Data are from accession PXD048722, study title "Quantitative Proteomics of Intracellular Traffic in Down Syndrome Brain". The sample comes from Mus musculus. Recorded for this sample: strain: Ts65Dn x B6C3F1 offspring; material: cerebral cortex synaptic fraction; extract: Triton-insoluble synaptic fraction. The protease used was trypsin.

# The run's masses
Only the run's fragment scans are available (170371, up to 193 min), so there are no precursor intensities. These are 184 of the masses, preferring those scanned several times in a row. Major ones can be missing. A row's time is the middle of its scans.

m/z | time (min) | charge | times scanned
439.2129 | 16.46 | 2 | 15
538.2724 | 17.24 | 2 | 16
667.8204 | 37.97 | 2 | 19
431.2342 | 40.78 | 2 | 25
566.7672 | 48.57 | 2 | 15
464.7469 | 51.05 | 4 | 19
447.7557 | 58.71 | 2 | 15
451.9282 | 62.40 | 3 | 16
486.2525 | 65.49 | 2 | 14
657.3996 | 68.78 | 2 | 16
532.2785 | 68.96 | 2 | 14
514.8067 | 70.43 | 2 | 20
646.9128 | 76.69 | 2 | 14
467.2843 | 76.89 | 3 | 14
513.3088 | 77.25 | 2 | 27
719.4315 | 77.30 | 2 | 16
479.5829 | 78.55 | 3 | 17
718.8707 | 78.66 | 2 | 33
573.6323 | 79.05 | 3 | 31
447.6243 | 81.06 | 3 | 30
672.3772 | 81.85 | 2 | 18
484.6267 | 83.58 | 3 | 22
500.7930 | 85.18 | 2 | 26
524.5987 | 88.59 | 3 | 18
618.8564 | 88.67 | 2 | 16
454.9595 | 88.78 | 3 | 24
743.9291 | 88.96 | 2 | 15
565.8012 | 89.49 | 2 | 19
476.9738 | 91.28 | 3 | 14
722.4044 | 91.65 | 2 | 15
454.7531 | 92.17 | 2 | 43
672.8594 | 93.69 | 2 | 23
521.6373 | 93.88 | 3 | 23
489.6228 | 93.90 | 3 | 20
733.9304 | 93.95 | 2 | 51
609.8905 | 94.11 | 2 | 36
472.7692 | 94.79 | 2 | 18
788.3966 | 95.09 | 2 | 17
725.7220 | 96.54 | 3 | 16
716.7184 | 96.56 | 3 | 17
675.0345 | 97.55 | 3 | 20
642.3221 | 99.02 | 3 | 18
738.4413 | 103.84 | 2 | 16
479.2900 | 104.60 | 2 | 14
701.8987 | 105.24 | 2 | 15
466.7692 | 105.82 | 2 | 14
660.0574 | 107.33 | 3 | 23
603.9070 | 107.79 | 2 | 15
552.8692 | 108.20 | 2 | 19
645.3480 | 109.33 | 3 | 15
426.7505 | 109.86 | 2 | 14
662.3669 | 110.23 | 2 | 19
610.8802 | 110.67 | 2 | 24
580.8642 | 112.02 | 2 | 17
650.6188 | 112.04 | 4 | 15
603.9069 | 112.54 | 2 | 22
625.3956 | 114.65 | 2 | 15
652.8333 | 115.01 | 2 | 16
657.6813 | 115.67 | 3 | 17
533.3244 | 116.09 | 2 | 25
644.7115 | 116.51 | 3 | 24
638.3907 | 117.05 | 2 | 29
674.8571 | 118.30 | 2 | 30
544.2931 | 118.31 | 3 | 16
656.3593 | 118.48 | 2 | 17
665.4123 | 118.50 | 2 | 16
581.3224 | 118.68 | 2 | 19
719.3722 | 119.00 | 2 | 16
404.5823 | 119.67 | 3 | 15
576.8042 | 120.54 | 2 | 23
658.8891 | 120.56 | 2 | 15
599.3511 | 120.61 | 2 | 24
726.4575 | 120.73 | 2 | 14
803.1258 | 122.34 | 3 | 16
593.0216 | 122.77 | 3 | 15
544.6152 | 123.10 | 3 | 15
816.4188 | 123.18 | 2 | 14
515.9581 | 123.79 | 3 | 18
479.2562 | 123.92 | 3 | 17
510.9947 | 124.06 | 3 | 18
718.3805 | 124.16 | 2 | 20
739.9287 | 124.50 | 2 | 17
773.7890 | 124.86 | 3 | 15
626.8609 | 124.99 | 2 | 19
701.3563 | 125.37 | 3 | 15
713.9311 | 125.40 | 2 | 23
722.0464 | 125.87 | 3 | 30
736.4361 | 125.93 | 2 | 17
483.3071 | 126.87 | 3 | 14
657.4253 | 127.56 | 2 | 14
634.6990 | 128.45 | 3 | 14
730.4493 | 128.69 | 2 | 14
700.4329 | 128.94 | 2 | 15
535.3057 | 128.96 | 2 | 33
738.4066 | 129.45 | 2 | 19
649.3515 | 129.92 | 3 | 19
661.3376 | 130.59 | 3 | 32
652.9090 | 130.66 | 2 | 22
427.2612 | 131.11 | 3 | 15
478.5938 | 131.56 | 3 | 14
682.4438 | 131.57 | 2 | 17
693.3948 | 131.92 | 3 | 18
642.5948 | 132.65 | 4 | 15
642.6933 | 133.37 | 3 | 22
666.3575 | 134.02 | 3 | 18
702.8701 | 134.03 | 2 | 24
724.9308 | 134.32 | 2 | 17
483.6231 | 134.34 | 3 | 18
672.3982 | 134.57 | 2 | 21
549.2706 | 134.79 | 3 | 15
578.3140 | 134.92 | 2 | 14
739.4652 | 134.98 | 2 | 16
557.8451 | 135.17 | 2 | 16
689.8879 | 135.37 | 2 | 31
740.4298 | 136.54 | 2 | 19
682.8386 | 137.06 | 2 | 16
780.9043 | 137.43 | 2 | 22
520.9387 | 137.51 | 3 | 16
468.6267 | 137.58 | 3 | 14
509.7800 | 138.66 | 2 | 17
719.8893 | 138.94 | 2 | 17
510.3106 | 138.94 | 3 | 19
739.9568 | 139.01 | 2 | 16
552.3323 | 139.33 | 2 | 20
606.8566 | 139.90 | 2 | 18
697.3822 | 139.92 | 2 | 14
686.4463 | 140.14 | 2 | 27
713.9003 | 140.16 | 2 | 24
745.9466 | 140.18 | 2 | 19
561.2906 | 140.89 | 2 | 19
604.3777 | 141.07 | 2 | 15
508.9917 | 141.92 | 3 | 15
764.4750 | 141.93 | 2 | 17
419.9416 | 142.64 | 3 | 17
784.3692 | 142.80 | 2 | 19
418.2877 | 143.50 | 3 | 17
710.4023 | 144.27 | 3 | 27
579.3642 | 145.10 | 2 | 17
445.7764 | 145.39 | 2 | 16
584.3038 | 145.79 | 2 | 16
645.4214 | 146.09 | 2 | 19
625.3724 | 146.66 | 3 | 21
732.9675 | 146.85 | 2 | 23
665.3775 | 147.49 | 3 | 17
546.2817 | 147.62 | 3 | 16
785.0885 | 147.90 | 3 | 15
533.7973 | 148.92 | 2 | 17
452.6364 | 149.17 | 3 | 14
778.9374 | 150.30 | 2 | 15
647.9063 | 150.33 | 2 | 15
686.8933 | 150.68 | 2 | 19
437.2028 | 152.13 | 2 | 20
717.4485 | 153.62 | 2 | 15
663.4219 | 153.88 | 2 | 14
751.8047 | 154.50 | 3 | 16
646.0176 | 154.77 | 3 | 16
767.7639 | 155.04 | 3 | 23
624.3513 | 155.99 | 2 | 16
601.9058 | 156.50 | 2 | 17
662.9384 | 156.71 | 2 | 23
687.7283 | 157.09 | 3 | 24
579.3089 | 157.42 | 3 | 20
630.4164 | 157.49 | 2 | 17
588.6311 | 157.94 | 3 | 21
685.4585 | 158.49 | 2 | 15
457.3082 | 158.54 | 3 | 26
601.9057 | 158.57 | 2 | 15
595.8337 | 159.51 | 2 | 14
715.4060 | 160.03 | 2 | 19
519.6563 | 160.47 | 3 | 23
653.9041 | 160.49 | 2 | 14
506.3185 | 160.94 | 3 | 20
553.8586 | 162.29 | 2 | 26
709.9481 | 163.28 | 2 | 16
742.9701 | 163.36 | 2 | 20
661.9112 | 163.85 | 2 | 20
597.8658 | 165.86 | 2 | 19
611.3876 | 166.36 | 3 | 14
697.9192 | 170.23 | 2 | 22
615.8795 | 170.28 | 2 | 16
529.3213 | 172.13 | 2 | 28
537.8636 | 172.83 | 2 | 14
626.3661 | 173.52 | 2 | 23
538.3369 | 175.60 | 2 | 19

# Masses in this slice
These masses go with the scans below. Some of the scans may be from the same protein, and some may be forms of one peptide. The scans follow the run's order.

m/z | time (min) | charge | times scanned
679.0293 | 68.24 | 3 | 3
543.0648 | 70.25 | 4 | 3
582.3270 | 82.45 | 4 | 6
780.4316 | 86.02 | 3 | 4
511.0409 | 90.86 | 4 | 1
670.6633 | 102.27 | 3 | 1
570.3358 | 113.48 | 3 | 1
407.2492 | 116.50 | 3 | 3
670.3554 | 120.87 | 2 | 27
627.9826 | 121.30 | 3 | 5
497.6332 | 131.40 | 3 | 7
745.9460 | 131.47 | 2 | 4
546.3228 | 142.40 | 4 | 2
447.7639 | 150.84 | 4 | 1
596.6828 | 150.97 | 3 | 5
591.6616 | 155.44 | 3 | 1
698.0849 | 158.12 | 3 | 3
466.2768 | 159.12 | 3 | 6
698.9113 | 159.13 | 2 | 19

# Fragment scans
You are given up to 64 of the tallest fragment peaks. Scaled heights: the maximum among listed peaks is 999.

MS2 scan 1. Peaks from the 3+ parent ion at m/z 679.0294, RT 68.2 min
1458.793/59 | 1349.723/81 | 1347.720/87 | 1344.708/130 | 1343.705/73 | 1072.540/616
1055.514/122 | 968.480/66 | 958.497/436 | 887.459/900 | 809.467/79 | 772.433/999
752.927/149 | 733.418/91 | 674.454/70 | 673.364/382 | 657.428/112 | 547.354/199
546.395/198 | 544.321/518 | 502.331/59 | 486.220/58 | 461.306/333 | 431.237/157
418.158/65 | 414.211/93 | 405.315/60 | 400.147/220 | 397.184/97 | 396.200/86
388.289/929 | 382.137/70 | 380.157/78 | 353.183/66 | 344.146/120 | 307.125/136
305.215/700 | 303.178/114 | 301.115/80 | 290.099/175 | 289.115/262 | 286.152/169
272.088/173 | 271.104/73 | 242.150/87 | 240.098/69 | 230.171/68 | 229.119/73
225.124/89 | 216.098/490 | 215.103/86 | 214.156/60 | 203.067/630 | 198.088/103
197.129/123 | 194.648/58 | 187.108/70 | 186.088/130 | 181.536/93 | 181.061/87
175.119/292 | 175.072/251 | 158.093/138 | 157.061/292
First choice: SDSQLK(tmtpro)NADVELQQR (99%)
Source protein: AP-2 complex subunit alpha-2 (Ap2a2, P17427)
Interpreted peaks:
mz,ion
175.119,y1
303.178,y2
431.237,y3
544.321,y4
673.364,y5
772.433,y6
887.459,y7
958.497,y8
1072.540,y9
752.927,y10^2+
809.467,y11^2+
203.067,b2
290.099,b3
418.158,b4
158.093,y1-NH3
286.152,y2-NH3
414.211,y3-NH3
1055.514,y9-NH3
272.088,b3-H2O
400.147,b4-H2O
1344.708,b10-H2O
175.072,a2
186.088,internal NA
187.108,internal DV-CO
198.088,internal SQ-H2O
214.156,internal QL-CO
215.103,internal DV
216.098,internal SQ
229.119,internal VE
242.150,internal QL
301.115,internal NAD
344.146,internal DVE
546.395,internal LK(tmtpro)
547.354,internal K(tmtpro)N
674.454,internal QLK(tmtpro)
733.418,internal K(tmtpro)NAD
305.215,intact tag

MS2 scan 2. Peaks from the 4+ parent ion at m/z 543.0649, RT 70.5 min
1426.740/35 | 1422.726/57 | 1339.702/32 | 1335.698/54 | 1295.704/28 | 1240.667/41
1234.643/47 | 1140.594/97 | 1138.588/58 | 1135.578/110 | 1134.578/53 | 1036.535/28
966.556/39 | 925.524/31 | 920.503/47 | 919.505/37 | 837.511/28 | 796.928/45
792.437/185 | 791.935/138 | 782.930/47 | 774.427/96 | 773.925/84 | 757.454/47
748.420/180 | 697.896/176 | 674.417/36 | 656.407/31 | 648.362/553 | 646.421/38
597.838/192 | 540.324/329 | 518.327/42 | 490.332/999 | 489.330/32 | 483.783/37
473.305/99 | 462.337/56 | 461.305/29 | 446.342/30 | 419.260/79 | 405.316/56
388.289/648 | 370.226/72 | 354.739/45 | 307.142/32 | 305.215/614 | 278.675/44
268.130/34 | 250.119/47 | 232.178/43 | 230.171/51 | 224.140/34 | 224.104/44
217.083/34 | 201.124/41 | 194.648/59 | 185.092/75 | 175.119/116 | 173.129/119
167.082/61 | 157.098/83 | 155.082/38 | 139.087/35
First choice: K(tmtpro)GPSTVTDLEETK(tmtpro)R (99%)
Source protein: AP-2 complex subunit alpha-2 (Ap2a2, P17427)
Interpreted peaks:
mz,ion
175.119,y1
354.739,y3^2+
837.511,y4
419.260,y4^2+
966.556,y5
483.783,y5^2+
540.324,y6^2+
597.838,y7^2+
1295.704,y8
648.362,y8^2+
697.896,y9^2+
748.420,y10^2+
791.935,y11^2+
490.332,b2
674.417,b4
782.930,y11-H2O^2+
473.305,b2-NH3
656.407,b4-H2O
757.454,b5-H2O
405.316,a1
462.337,a2
646.421,a4
155.082,internal GP
157.098,internal PS-CO
167.082,internal PS-H2O
173.129,internal TV-CO
185.092,internal PS
201.124,internal TV
217.083,internal TD
305.215,intact tag
792.437,y11^2+ M+1

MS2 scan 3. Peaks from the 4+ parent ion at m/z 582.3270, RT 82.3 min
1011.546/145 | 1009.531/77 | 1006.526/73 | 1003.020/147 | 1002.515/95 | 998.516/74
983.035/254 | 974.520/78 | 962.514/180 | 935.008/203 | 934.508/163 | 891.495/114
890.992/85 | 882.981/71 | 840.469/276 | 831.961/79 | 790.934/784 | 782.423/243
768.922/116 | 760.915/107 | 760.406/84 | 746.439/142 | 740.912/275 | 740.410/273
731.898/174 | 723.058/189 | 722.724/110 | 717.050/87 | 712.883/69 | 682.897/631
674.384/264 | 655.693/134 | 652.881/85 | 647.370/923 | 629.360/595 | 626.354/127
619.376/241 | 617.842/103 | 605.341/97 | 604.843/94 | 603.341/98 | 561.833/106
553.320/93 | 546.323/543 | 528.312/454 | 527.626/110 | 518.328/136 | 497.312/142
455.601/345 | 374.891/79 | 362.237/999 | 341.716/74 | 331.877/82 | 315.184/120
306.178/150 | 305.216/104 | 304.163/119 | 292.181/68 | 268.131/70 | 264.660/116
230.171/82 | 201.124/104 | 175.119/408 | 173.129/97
First choice: (tmtpro)-GPSTVTDLEETK(tmtpro)RER (99%)
Source protein: AP-2 complex subunit alpha-2 (Ap2a2, P17427)
Interpreted peaks:
mz,ion
175.119,y1
304.163,y2
497.312,y5^2+
331.877,y5^3+
561.833,y6^2+
374.891,y6^3+
626.354,y7^2+
682.897,y8^2+
455.601,y8^3+
740.410,y9^2+
790.934,y10^2+
527.626,y10^3+
840.469,y11^2+
890.992,y12^2+
934.508,y13^2+
983.035,y14^2+
655.693,y14^3+
362.237,b1
546.323,b3
647.370,b4
746.439,b5
962.514,b7
553.320,y6-NH3^2+
617.842,y7-NH3^2+
674.384,y8-NH3^2+
731.898,y9-NH3^2+
782.423,y10-NH3^2+
831.961,y11-NH3^2+
974.520,y14-NH3^2+
528.312,b3-H2O
629.360,b4-H2O
518.328,a3
619.376,a4
173.129,internal TV-CO
201.124,internal TV
305.216,intact tag
740.912,y9^2+ M+1
891.495,y12^2+ M+1
935.008,y13^2+ M+1

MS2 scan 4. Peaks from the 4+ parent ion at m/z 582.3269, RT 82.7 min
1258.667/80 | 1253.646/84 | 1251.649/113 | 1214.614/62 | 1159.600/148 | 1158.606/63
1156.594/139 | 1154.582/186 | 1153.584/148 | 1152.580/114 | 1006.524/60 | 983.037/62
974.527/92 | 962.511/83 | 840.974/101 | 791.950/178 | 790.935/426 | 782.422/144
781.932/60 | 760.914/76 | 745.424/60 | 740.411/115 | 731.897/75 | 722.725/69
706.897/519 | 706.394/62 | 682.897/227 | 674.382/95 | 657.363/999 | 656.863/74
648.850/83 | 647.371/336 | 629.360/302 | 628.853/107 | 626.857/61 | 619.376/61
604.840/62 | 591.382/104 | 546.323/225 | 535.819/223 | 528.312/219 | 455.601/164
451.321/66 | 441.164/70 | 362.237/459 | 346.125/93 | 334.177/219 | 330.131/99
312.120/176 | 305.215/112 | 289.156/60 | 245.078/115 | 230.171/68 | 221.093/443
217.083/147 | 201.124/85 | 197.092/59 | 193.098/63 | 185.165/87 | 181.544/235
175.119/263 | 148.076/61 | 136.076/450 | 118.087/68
The same precursor as scan 3 and at about the same time. The peaks in common include scan 3's b4, b7, y1, y8^2+, y8^3+, y9^2+, y10^2+ and y14^2+.
First choice: (tmtpro)-GPSTVTDLEETK(tmtpro)RER (99%)
Source protein: AP-2 complex subunit alpha-2 (Ap2a2, P17427)
Interpreted peaks:
mz,ion
175.119,y1
682.897,y8^2+
455.601,y8^3+
740.411,y9^2+
790.935,y10^2+
983.037,y14^2+
362.237,b1
546.323,b3
647.371,b4
962.511,b7
674.382,y8-NH3^2+
731.897,y9-NH3^2+
781.932,y10-H2O^2+
782.422,y10-NH3^2+
974.527,y14-NH3^2+
528.312,b3-H2O
629.360,b4-H2O
619.376,a4
305.215,intact tag

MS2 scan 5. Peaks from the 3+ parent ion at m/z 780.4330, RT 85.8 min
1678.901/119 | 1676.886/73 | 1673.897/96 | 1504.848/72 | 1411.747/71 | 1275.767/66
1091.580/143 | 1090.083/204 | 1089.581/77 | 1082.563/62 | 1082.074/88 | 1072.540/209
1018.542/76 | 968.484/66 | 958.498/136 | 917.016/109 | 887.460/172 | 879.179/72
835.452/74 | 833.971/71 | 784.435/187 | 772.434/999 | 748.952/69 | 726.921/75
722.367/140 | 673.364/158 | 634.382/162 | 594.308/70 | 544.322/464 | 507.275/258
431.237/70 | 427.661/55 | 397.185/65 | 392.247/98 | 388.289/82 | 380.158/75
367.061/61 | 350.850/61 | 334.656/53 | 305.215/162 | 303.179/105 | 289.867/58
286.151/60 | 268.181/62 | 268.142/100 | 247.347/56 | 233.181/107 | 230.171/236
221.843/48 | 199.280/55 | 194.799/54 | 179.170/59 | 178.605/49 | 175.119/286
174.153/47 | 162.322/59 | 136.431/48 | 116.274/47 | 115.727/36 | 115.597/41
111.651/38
Compared with scan 1, the neutral mass is about 304.21 Da heavier. Shared peaks include scan 1's y2, y3, y4, y5, y6, y7, y8 and y9. Moved by the same mass: scan 1's b2 to 507.275, b3 to 594.308, b4 to 722.367.
First choice: (tmtpro)-SDSQLK(tmtpro)NADVELQQR (99%)
Source protein: AP-2 complex subunit alpha-2 (Ap2a2, P17427)
Interpreted peaks:
mz,ion
175.119,y1
303.179,y2
431.237,y3
544.322,y4
673.364,y5
772.434,y6
887.460,y7
958.498,y8
1072.540,y9
1504.848,y10
917.016,y13^2+
392.247,b1
507.275,b2
594.308,b3
722.367,b4
835.452,b5
634.382,b6^2+
726.921,b8^2+
784.435,b9^2+
833.971,b10^2+
286.151,y2-NH3
305.215,intact tag

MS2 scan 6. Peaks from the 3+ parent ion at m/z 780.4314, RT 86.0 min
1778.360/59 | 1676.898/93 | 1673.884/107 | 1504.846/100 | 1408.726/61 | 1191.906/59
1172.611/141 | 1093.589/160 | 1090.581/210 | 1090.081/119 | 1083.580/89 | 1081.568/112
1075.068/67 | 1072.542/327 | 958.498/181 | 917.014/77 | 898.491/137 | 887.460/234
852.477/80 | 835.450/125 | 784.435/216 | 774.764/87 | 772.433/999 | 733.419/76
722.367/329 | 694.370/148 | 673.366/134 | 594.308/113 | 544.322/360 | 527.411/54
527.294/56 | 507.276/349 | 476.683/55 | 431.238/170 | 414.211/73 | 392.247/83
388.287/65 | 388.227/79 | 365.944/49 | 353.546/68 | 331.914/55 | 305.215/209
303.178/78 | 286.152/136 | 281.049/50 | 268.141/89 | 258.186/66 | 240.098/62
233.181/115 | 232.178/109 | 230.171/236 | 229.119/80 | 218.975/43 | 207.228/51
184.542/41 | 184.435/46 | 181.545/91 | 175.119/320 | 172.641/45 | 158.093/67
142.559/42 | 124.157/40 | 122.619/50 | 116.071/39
The same precursor as scan 5 and at about the same time. The peaks in common include that scan's y4, y5, y6, y7, y8, y9, y10 and y13^2+.
First choice: (tmtpro)-SDSQLK(tmtpro)NADVELQQR (99%)
Source protein: AP-2 complex subunit alpha-2 (Ap2a2, P17427)
Interpreted peaks:
mz,ion
175.119,y1
303.178,y2
431.238,y3
544.322,y4
673.366,y5
772.433,y6
887.460,y7
958.498,y8
1072.542,y9
1504.846,y10
917.014,y13^2+
392.247,b1
507.276,b2
594.308,b3
722.367,b4
835.450,b5
784.435,b9^2+
898.491,b11^2+
158.093,y1-NH3
286.152,y2-NH3
414.211,y3-NH3
527.294,y4-NH3
694.370,a4
774.764,precursor-NH3^3+
229.119,internal VE
733.419,internal K(tmtpro)NAD
305.215,intact tag

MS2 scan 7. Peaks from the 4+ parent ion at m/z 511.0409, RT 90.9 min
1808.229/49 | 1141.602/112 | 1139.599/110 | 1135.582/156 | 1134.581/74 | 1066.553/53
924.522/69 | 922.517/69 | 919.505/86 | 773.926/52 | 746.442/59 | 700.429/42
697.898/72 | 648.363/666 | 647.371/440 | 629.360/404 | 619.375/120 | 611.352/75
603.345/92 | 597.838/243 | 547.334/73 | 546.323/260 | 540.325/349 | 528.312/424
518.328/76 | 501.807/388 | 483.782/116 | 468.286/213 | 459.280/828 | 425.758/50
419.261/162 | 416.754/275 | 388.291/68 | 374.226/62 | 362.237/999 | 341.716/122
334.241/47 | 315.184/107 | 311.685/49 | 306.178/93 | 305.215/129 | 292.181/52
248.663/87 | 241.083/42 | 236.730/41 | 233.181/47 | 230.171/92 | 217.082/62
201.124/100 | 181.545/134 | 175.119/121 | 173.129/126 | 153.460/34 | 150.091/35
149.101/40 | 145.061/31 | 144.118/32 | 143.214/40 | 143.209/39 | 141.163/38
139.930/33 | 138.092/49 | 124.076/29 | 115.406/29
Compared with scan 2, this peptide measures about 128.10 Da lighter. Recurring here: that scan's y1, y4^2+, y5^2+, y6^2+, y7^2+, y8^2+ and y9^2+. Moved by the same mass: scan 2's b2 to 362.237 (b1 here), b4 to 546.323 (b3 here).
First choice: (tmtpro)-GPSTVTDLEETK(tmtpro)R (99%)
Source protein: AP-2 complex subunit alpha-2 (Ap2a2, P17427)
Interpreted peaks:
mz,ion
175.119,y1
419.261,y4^2+
483.782,y5^2+
540.325,y6^2+
597.838,y7^2+
648.363,y8^2+
697.898,y9^2+
362.237,b1
546.323,b3
647.371,b4
746.442,b5
528.312,b3-H2O
629.360,b4-H2O
334.241,a1
518.328,a3
619.375,a4
173.129,internal TV-CO
201.124,internal TV
217.082,internal TD
305.215,intact tag

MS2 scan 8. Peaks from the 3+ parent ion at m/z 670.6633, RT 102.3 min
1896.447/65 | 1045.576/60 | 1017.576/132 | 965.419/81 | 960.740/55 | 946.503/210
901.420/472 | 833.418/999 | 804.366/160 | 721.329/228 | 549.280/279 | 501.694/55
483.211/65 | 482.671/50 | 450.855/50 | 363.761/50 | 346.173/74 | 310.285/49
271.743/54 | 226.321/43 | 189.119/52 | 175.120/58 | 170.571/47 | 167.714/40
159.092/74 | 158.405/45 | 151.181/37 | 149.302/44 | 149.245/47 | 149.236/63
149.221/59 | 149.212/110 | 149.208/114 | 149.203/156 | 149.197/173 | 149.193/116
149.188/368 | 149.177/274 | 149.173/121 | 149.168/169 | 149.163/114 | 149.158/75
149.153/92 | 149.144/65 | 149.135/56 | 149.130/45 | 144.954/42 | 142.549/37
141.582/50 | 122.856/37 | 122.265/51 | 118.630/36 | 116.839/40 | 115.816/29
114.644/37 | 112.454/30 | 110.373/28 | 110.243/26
First choice: LYRTSPDLVPM(ox)GDWTSR (90%)
Source protein: AP-2 complex subunit alpha-2 (Ap2a2, P17427)
Interpreted peaks:
mz,ion
175.120,y1
549.280,y4
721.329,y6
965.419,y8
483.211,y8^2+
833.418,b7
946.503,b8
1045.576,b9
346.173,y3-NH3
804.366,y7-CH4SO
901.420,y8-CH4SO
1017.576,a9
159.092,imm. W

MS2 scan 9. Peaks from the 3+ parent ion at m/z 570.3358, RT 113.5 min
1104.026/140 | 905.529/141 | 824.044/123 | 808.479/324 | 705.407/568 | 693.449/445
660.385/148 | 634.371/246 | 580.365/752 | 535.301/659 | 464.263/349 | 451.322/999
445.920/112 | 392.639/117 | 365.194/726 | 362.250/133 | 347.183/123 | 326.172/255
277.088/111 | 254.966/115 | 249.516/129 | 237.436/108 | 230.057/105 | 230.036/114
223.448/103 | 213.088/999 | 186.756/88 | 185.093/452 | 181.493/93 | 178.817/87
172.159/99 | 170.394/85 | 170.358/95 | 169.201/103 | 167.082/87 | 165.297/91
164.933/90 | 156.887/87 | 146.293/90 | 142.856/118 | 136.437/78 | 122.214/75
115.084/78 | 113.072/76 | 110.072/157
First choice: LNHVAVAVPDLEK(tmtpro) (99%)
Source protein: Methylmalonyl-CoA epimerase, mitochondrial (Mcee, Q9D1I5)
Interpreted peaks:
mz,ion
451.322,y1
580.365,y2
693.449,y3
808.479,y4
905.529,y5
365.194,b3
464.263,b4
535.301,b5
634.371,b6
705.407,b7
347.183,b3-H2O
185.093,internal PD-CO
213.088,internal PD
326.172,internal PDL
110.072,imm. H

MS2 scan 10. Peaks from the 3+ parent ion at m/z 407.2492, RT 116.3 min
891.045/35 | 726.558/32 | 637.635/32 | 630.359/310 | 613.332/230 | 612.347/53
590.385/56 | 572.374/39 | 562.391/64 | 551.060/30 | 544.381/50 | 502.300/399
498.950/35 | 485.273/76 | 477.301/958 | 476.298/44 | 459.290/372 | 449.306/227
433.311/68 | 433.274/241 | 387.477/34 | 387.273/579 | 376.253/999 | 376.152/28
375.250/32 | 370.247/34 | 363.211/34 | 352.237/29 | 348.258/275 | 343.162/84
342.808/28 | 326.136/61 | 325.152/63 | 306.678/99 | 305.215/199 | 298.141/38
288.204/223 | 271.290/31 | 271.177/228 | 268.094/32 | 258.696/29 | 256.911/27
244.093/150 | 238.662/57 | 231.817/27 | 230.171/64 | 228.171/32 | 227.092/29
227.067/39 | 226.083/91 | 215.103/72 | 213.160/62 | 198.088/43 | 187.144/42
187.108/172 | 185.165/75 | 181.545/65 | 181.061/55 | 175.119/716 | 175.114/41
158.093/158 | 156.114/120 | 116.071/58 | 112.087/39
First choice: (tmtpro)-ATIQDVLR (80%) / (tmtpro)-ATLQDVIR (20%)
I/L variants: identical fragment masses.
Source protein: AP-2 complex subunit alpha-2 (Ap2a2, P17427) (or a close relative)
Interpreted peaks (first sequence):
mz,ion
175.119,y1
288.204,y2
387.273,y3
502.300,y4
630.359,y5
376.253,b1
477.301,b2
590.385,b3
158.093,y1-NH3
271.177,y2-NH3
370.247,y3-NH3
485.273,y4-NH3
612.347,y5-H2O
613.332,y5-NH3
306.678,y5-H2O^2+
459.290,b2-H2O
572.374,b3-H2O
348.258,a1
449.306,a2
562.391,a3
185.165,internal VL-CO
187.108,internal DV-CO
213.160,internal VL
215.103,internal DV
244.093,internal QD
343.162,internal QDV
112.087,imm. R-NH3
305.215,intact tag

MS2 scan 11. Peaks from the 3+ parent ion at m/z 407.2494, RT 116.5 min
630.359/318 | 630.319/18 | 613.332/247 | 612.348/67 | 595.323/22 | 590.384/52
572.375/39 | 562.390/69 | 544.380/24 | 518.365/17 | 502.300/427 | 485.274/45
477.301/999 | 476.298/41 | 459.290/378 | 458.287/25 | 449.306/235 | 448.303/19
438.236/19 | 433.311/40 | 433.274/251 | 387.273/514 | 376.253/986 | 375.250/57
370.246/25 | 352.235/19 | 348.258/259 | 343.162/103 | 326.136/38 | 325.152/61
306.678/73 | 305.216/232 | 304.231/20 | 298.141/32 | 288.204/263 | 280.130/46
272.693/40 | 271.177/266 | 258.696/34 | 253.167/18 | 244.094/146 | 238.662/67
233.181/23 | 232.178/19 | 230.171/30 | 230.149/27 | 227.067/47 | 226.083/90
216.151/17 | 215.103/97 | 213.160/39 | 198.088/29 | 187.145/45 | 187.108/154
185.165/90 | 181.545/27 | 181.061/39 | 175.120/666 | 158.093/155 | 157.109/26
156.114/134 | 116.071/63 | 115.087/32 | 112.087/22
First choice: (tmtpro)-ATIQDVLR (80%) / (tmtpro)-ATLQDVIR (20%)
I/L variants: identical fragment masses.
Source protein: AP-2 complex subunit alpha-2 (Ap2a2, P17427) (or a close relative)
Interpreted peaks (first sequence):
mz,ion
175.120,y1
288.204,y2
387.273,y3
502.300,y4
630.359,y5
376.253,b1
477.301,b2
590.384,b3
157.109,y1-H2O
158.093,y1-NH3
271.177,y2-NH3
370.246,y3-NH3
485.274,y4-NH3
612.348,y5-H2O
613.332,y5-NH3
306.678,y5-H2O^2+
459.290,b2-H2O
572.375,b3-H2O
348.258,a1
449.306,a2
562.390,a3
185.165,internal VL-CO
187.108,internal DV-CO
213.160,internal VL
215.103,internal DV
244.094,internal QD
343.162,internal QDV
112.087,imm. R-NH3
305.216,intact tag

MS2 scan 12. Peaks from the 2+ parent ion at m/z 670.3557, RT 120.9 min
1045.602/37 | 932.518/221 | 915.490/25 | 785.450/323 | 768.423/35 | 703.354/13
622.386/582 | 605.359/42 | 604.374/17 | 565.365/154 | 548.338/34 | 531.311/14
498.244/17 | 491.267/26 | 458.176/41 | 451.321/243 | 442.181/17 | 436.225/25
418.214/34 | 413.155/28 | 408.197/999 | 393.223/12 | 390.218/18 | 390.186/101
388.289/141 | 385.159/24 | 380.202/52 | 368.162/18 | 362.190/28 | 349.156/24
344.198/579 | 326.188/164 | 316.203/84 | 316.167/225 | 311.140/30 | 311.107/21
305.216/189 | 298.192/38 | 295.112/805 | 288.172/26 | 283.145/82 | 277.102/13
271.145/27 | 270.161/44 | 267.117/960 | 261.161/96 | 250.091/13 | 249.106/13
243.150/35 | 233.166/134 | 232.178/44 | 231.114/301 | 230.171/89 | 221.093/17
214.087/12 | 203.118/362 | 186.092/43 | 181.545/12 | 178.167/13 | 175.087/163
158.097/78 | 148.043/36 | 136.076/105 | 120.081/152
First choice: M(ox)FIFYGNK(tmtpro) (99%)
Source protein: AP-2 complex subunit alpha-2 (Ap2a2, P17427)
Interpreted peaks:
mz,ion
451.321,y1
565.365,y2
622.386,y3
785.450,y4
932.518,y5
1045.602,y6
295.112,b2
408.197,b3
548.338,y2-NH3
604.374,y3-H2O
605.359,y3-NH3
768.423,y4-NH3
915.490,y5-NH3
231.114,b2-CH4SO
277.102,b2-H2O
344.198,b3-CH4SO
390.186,b3-H2O
491.267,b4-CH4SO
267.117,a2
380.202,a3
221.093,internal YG
233.166,internal FI-CO
261.161,internal FI
283.145,internal FY-CO
311.140,internal FY
368.162,internal FYG
120.081,imm. F
136.076,imm. Y
305.216,intact tag

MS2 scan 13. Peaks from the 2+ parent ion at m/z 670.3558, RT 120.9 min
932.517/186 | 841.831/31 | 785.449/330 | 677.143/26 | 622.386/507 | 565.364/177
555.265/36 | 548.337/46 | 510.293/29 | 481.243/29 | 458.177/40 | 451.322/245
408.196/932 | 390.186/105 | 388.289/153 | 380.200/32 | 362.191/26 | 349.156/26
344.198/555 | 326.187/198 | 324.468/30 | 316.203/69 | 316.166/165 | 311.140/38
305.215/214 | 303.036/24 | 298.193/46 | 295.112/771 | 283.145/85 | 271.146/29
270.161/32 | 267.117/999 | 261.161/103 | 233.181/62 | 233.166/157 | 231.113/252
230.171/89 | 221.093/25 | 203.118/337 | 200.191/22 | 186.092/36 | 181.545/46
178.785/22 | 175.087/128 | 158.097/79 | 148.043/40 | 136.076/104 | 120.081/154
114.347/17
The same precursor as scan 12 and at about the same time. Shared peaks include that scan's b2, b3, y1, y2, y3, y4 and y5.
First choice: M(ox)FIFYGNK(tmtpro) (99%)
Source protein: AP-2 complex subunit alpha-2 (Ap2a2, P17427)
Interpreted peaks:
mz,ion
451.322,y1
565.364,y2
622.386,y3
785.449,y4
932.517,y5
295.112,b2
408.196,b3
555.265,b4
548.337,y2-NH3
231.113,b2-CH4SO
344.198,b3-CH4SO
390.186,b3-H2O
267.117,a2
380.200,a3
221.093,internal YG
233.166,internal FI-CO
261.161,internal FI
283.145,internal FY-CO
311.140,internal FY
481.243,internal IFYG
120.081,imm. F
136.076,imm. Y
305.215,intact tag

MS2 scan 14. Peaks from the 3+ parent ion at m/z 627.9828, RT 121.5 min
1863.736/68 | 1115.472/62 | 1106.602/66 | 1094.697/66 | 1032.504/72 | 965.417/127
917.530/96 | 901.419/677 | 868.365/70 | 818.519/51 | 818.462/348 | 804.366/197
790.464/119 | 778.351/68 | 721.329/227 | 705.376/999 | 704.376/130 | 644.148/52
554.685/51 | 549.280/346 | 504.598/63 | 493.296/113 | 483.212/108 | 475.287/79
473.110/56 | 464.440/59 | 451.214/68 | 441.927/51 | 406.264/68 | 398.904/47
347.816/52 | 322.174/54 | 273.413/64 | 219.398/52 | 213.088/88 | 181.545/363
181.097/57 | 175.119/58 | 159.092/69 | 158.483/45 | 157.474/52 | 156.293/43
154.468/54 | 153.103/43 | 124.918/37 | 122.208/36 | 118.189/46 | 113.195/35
Compared with scan 8, the neutral mass is about 128.04 Da lighter. The peaks in common include that scan's y1, y4, y6, y8 and y8^2+. Moved by the same mass: that scan's b7 to 705.376 (b4 here), b8 to 818.462 (b5 here), b9 to 917.530 (b6 here).
First choice: (tmtpro)-TSPDLVPM(ox)GDWTSR (99%)
Source protein: AP-2 complex subunit alpha-2 (Ap2a2, P17427)
Interpreted peaks:
mz,ion
175.119,y1
549.280,y4
721.329,y6
868.365,y7
965.417,y8
483.212,y8^2+
406.264,b1
493.296,b2
705.376,b4
818.462,b5
917.530,b6
804.366,y7-CH4SO
901.419,y8-CH4SO
451.214,y8-CH4SO^2+
475.287,b2-H2O
790.464,a5
213.088,internal PD
159.092,imm. W

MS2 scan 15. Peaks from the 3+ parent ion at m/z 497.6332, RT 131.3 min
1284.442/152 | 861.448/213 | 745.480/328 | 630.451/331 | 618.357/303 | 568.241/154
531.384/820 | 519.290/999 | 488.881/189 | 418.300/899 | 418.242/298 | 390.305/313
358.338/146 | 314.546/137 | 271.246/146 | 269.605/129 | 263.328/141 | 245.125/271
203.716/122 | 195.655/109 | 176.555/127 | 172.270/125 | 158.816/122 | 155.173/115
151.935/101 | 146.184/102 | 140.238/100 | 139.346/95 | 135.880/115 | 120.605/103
First choice: (tmtpro)-ILVDQVTGVSR (99%)
Source protein: ELAV-like protein 4 (Elavl4, Q61701)
Interpreted peaks:
mz,ion
418.242,y4
519.290,y5
618.357,y6
861.448,y8
418.300,b1
531.384,b2
630.451,b3
745.480,b4
245.125,y2-NH3
390.305,a1

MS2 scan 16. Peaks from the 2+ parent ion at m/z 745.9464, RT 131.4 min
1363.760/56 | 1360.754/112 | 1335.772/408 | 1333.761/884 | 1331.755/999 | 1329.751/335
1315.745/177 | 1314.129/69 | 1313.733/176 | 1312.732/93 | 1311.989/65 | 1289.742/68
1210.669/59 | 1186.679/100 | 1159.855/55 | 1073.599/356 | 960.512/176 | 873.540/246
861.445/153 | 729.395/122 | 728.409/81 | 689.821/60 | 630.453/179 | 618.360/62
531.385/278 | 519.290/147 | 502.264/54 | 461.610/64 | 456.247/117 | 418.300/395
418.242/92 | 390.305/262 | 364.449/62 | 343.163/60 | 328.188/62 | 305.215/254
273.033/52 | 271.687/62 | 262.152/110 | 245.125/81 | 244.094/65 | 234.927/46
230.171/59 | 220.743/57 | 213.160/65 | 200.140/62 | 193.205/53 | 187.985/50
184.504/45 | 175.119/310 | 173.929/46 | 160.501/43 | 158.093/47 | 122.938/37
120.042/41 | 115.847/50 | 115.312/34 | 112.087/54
The same neutral mass as scan 15, at another charge and at about the same time. Shared peaks include scan 15's b1, b2, b3, y4, y5, y6 and y8.
First choice: (tmtpro)-ILVDQVTGVSR (99%)
Source protein: ELAV-like protein 4 (Elavl4, Q61701)
Interpreted peaks:
mz,ion
175.119,y1
262.152,y2
418.242,y4
519.290,y5
618.360,y6
861.445,y8
960.512,y9
1073.599,y10
418.300,b1
531.385,b2
630.453,b3
873.540,b5
158.093,y1-NH3
245.125,y2-NH3
502.264,y5-NH3
728.409,y7-H2O
729.395,y7-NH3
390.305,a1
328.188,internal LVD
343.163,internal VDQ
456.247,internal LVDQ
112.087,imm. R-NH3
305.215,intact tag

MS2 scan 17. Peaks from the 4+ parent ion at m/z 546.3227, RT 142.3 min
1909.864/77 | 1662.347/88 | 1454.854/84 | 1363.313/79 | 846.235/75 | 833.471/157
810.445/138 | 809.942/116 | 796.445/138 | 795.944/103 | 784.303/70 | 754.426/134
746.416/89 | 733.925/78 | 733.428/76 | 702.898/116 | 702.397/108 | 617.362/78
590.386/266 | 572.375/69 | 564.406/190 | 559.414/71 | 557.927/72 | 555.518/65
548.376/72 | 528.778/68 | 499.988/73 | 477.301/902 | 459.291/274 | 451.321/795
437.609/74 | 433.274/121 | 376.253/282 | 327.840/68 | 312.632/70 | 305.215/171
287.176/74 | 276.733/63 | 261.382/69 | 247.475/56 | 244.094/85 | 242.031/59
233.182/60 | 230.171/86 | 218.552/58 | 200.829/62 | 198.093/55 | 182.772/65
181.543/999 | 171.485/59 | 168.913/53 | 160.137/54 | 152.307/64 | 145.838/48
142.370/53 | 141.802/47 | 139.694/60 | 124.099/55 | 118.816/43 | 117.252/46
First choice: (tmtpro)-ATIQDVLRSDSQLK(tmtpro) (99%)
Source protein: AP-2 complex subunit alpha-2 (Ap2a2, P17427)
Interpreted peaks:
mz,ion
451.321,y1
564.406,y2
376.253,b1
477.301,b2
590.386,b3
833.471,b5
702.397,b10^2+
809.942,b12^2+
617.362,y8-NH3^2+
459.291,b2-H2O
572.375,b3-H2O
244.094,internal QD
305.215,intact tag
702.898,b10^2+ M+1
810.445,b12^2+ M+1

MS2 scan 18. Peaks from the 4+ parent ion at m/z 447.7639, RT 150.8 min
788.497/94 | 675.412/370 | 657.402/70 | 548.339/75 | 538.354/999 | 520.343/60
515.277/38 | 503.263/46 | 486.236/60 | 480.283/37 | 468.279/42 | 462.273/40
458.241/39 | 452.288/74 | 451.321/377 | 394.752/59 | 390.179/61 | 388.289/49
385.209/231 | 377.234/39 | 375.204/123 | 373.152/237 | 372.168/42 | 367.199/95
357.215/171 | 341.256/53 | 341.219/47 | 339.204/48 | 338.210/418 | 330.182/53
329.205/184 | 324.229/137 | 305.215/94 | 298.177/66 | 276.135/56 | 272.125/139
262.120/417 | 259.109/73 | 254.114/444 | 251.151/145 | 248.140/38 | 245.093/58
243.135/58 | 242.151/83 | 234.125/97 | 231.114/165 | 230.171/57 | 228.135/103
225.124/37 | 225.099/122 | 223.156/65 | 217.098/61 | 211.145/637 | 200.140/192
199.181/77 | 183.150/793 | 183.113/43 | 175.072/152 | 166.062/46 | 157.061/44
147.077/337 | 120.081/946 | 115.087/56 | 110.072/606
First choice: SSPLIQFNLLHSK(tmtpro) (99%)
Source protein: AP-2 complex subunit alpha-2 (Ap2a2, P17427)
Interpreted peaks:
mz,ion
451.321,y1
538.354,y2
675.412,y3
338.210,y3^2+
788.497,y4
394.752,y4^2+
175.072,b2
272.125,b3
385.209,b4
520.343,y2-H2O
657.402,y3-H2O
329.205,y3-H2O^2+
157.061,b2-H2O
254.114,b3-H2O
367.199,b4-H2O
480.283,b5-H2O
147.077,a2
357.215,a4
183.150,internal PL-CO
200.140,internal NL-CO
211.145,internal PL
223.156,internal LH-CO
225.099,internal HS
228.135,internal NL
234.125,internal FN-CO
242.151,internal IQ
248.140,internal QF-CO
251.151,internal LH
262.120,internal FN
276.135,internal QF
298.177,internal SPL
324.229,internal PLI
341.219,internal NLL
375.204,internal FNL
390.179,internal QFN
452.288,internal PLIQ
503.263,internal IQFN
110.072,imm. H
120.081,imm. F
305.215,intact tag

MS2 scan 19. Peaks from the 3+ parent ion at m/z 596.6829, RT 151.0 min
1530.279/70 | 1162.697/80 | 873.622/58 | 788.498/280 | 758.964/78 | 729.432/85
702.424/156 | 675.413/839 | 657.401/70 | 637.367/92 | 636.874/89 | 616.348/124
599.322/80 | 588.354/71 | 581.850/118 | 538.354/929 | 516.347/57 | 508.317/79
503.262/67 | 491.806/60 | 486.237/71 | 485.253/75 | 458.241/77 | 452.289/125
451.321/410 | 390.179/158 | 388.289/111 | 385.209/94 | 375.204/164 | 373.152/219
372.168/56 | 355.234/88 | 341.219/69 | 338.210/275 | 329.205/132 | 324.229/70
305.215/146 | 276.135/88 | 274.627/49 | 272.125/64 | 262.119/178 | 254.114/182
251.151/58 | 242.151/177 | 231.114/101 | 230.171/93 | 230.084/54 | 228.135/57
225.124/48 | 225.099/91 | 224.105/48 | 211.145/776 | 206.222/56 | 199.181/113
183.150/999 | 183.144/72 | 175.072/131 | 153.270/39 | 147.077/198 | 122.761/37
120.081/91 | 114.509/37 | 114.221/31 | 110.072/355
The same neutral mass as scan 18, at another charge and at about the same time. The peaks in common include that scan's b2, b3, b4, y1, y2, y3, y3^2+ and y4.
First choice: SSPLIQFNLLHSK(tmtpro) (99%)
Source protein: AP-2 complex subunit alpha-2 (Ap2a2, P17427)
Interpreted peaks:
mz,ion
451.321,y1
538.354,y2
675.413,y3
338.210,y3^2+
788.498,y4
508.317,y6^2+
1162.697,y7
581.850,y7^2+
702.424,y9^2+
758.964,y10^2+
175.072,b2
272.125,b3
385.209,b4
657.401,y3-H2O
329.205,y3-H2O^2+
636.874,y8-H2O^2+
637.367,y8-NH3^2+
254.114,b3-H2O
147.077,a2
183.150,internal PL-CO
211.145,internal PL
225.099,internal HS
228.135,internal NL
242.151,internal IQ
251.151,internal LH
262.119,internal FN
276.135,internal QF
324.229,internal PLI
341.219,internal NLL
355.234,internal LIQ
375.204,internal FNL
390.179,internal QFN
452.289,internal PLIQ
503.262,internal IQFN
110.072,imm. H
120.081,imm. F
305.215,intact tag

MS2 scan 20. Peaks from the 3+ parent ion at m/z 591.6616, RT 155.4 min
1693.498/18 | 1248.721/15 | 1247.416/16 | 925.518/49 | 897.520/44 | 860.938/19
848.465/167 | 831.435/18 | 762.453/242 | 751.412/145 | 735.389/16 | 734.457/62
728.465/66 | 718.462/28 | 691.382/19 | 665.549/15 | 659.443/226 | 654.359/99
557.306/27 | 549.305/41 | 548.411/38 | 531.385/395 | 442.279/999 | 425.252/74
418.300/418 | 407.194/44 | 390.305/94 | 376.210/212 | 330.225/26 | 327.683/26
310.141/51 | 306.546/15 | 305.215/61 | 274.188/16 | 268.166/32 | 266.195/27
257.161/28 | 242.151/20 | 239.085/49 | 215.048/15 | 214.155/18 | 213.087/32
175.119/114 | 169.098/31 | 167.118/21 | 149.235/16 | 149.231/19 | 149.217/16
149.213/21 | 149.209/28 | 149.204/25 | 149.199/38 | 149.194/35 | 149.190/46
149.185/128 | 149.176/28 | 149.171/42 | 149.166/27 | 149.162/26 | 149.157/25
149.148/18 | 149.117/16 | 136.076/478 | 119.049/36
First choice: (tmtpro)-LLQCYPPPDPAVR (99%)
Source protein: AP-2 complex subunit alpha-2 (Ap2a2, P17427)
Interpreted peaks:
mz,ion
175.119,y1
274.188,y2
442.279,y4
557.306,y5
654.359,y6
327.683,y6^2+
751.412,y7
376.210,y7^2+
848.465,y8
418.300,b1
531.385,b2
659.443,b3
762.453,b4
925.518,b5
257.161,y2-NH3
425.252,y4-NH3
831.435,y8-NH3
390.305,a1
734.457,a4
897.520,a5
169.098,internal PA
213.087,internal PD
214.155,internal LQ-CO
242.151,internal LQ
268.166,internal PAV
310.141,internal PPD
407.194,internal PPPD
136.076,imm. Y
305.215,intact tag

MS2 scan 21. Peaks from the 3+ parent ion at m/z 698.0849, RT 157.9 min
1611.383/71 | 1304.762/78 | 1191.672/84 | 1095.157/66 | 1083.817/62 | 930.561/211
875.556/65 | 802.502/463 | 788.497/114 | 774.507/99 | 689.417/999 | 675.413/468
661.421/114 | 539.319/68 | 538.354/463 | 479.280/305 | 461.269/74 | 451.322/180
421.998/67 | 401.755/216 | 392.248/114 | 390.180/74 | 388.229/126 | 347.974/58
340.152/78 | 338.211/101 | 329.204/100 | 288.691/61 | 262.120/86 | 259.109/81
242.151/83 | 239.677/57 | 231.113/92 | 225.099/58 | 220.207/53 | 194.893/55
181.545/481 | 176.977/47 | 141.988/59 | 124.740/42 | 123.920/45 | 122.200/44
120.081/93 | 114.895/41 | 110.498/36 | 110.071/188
Against scan 19, the neutral mass is about 304.21 Da heavier. Recurring here: scan 19's y1, y2, y3, y3^2+ and y4. Shifted by that mass: that scan's b2 to 479.280, b4 to 689.417.
First choice: (tmtpro)-SSPLIQFNLLHSK(tmtpro) (99%)
Source protein: AP-2 complex subunit alpha-2 (Ap2a2, P17427)
Interpreted peaks:
mz,ion
451.322,y1
538.354,y2
675.413,y3
338.211,y3^2+
788.497,y4
392.248,b1
479.280,b2
689.417,b4
802.502,b5
930.561,b6
1191.672,b8
1304.762,b9
329.204,y3-H2O^2+
461.269,b2-H2O
661.421,a4
774.507,a5
225.099,internal HS
242.151,internal IQ
262.120,internal FN
390.180,internal QFN
110.071,imm. H
120.081,imm. F

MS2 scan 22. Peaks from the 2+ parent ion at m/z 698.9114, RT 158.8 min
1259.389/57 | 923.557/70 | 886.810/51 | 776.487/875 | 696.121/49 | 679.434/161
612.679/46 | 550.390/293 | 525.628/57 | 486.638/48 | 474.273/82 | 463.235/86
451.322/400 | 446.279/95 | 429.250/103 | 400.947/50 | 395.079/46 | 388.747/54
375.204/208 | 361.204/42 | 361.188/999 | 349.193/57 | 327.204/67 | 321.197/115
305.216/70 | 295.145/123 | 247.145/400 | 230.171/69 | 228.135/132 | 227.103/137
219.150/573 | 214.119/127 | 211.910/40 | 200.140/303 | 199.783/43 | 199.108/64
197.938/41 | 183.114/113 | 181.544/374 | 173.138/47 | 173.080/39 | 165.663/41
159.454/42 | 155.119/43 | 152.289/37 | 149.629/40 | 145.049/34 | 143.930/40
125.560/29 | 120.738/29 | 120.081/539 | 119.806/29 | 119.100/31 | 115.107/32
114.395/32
First choice: FVNLFPEVK(tmtpro) (99%)
Source protein: AP-2 complex subunit alpha-2 (Ap2a2, P17427)
Interpreted peaks:
mz,ion
451.322,y1
550.390,y2
679.434,y3
776.487,y4
388.747,y4^2+
923.557,y5
247.145,b2
361.188,b3
474.273,b4
219.150,a2
446.279,a4
199.108,internal PE-CO
200.140,internal NL-CO
214.119,internal VN
227.103,internal PE
228.135,internal NL
327.204,internal VNL
375.204,internal NLF
120.081,imm. F
305.216,intact tag

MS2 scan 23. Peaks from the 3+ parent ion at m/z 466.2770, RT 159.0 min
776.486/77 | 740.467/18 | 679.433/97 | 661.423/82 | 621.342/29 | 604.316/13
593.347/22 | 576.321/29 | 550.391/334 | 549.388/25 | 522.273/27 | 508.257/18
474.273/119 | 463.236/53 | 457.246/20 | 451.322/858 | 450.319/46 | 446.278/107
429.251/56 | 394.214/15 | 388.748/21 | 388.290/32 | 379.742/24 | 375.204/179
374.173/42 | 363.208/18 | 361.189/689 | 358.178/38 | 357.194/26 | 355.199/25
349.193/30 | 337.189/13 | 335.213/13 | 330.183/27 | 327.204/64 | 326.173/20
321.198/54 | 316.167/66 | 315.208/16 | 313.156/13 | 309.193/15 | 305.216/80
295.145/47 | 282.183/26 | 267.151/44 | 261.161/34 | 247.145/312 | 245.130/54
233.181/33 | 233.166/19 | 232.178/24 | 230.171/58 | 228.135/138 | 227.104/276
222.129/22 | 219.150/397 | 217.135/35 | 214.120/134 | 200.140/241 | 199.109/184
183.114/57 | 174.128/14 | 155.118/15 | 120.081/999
Same neutral mass as scan 22, in a different charge state and at about the same time. Recurring here: scan 22's b2, b3, b4, y1, y2, y3, y4 and y4^2+.
First choice: FVNLFPEVK(tmtpro) (99%)
Source protein: AP-2 complex subunit alpha-2 (Ap2a2, P17427)
Interpreted peaks:
mz,ion
451.322,y1
550.391,y2
679.433,y3
776.486,y4
388.748,y4^2+
247.145,b2
361.189,b3
474.273,b4
621.342,b5
661.423,y3-H2O
379.742,y4-H2O^2+
457.246,b4-NH3
604.316,b5-NH3
219.150,a2
446.278,a4
593.347,a5
199.109,internal PE-CO
200.140,internal NL-CO
214.120,internal VN
217.135,internal FP-CO
227.104,internal PE
228.135,internal NL
233.166,internal LF-CO
245.130,internal FP
261.161,internal LF
326.173,internal PEV
327.204,internal VNL
374.173,internal FPE
375.204,internal NLF
120.081,imm. F
305.216,intact tag

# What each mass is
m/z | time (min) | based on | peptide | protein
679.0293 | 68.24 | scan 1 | SDSQLK(tmtpro)NADVELQQR | Ap2a2
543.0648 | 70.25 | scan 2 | K(tmtpro)GPSTVTDLEETK(tmtpro)R | Ap2a2
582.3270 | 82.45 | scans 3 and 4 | (tmtpro)-GPSTVTDLEETK(tmtpro)RER | Ap2a2
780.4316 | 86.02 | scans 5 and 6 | (tmtpro)-SDSQLK(tmtpro)NADVELQQR | Ap2a2
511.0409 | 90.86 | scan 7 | (tmtpro)-GPSTVTDLEETK(tmtpro)R | Ap2a2
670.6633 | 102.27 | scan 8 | LYRTSPDLVPM(ox)GDWTSR | Ap2a2
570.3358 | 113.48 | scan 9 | LNHVAVAVPDLEK(tmtpro) | Mcee
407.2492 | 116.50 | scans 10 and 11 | (tmtpro)-ATIQDVLR (I or L uncertain) | Ap2a2 (or a close relative)
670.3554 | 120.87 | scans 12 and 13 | M(ox)FIFYGNK(tmtpro) | Ap2a2
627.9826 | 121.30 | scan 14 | (tmtpro)-TSPDLVPM(ox)GDWTSR | Ap2a2
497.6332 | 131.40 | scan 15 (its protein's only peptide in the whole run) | (tmtpro)-ILVDQVTGVSR | Elavl4 (rests on one peptide)
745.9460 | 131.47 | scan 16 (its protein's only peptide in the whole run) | (tmtpro)-ILVDQVTGVSR | Elavl4 (rests on one peptide)
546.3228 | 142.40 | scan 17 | (tmtpro)-ATIQDVLRSDSQLK(tmtpro) | Ap2a2
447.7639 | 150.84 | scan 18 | SSPLIQFNLLHSK(tmtpro) | Ap2a2
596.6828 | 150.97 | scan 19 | SSPLIQFNLLHSK(tmtpro) | Ap2a2
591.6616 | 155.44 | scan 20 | (tmtpro)-LLQCYPPPDPAVR | Ap2a2
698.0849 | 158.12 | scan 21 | (tmtpro)-SSPLIQFNLLHSK(tmtpro) | Ap2a2
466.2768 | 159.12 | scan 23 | FVNLFPEVK(tmtpro) | Ap2a2
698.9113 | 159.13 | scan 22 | FVNLFPEVK(tmtpro) | Ap2a2

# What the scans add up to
- Scans 1, 2, 3, 4, 5, 6, 7, 8, 10, 11, 12, 13, 14, 17, 18, 19, 20, 21, 22 and 23: 12 peptides of AP-2 complex subunit alpha-2 (Ap2a2, P17427). These scans cover residues 175-191, 264-276, 516-528, 547-578, 619-634 and 737-744 of its 938 residues. 1 of the peptides could also come from a close relative.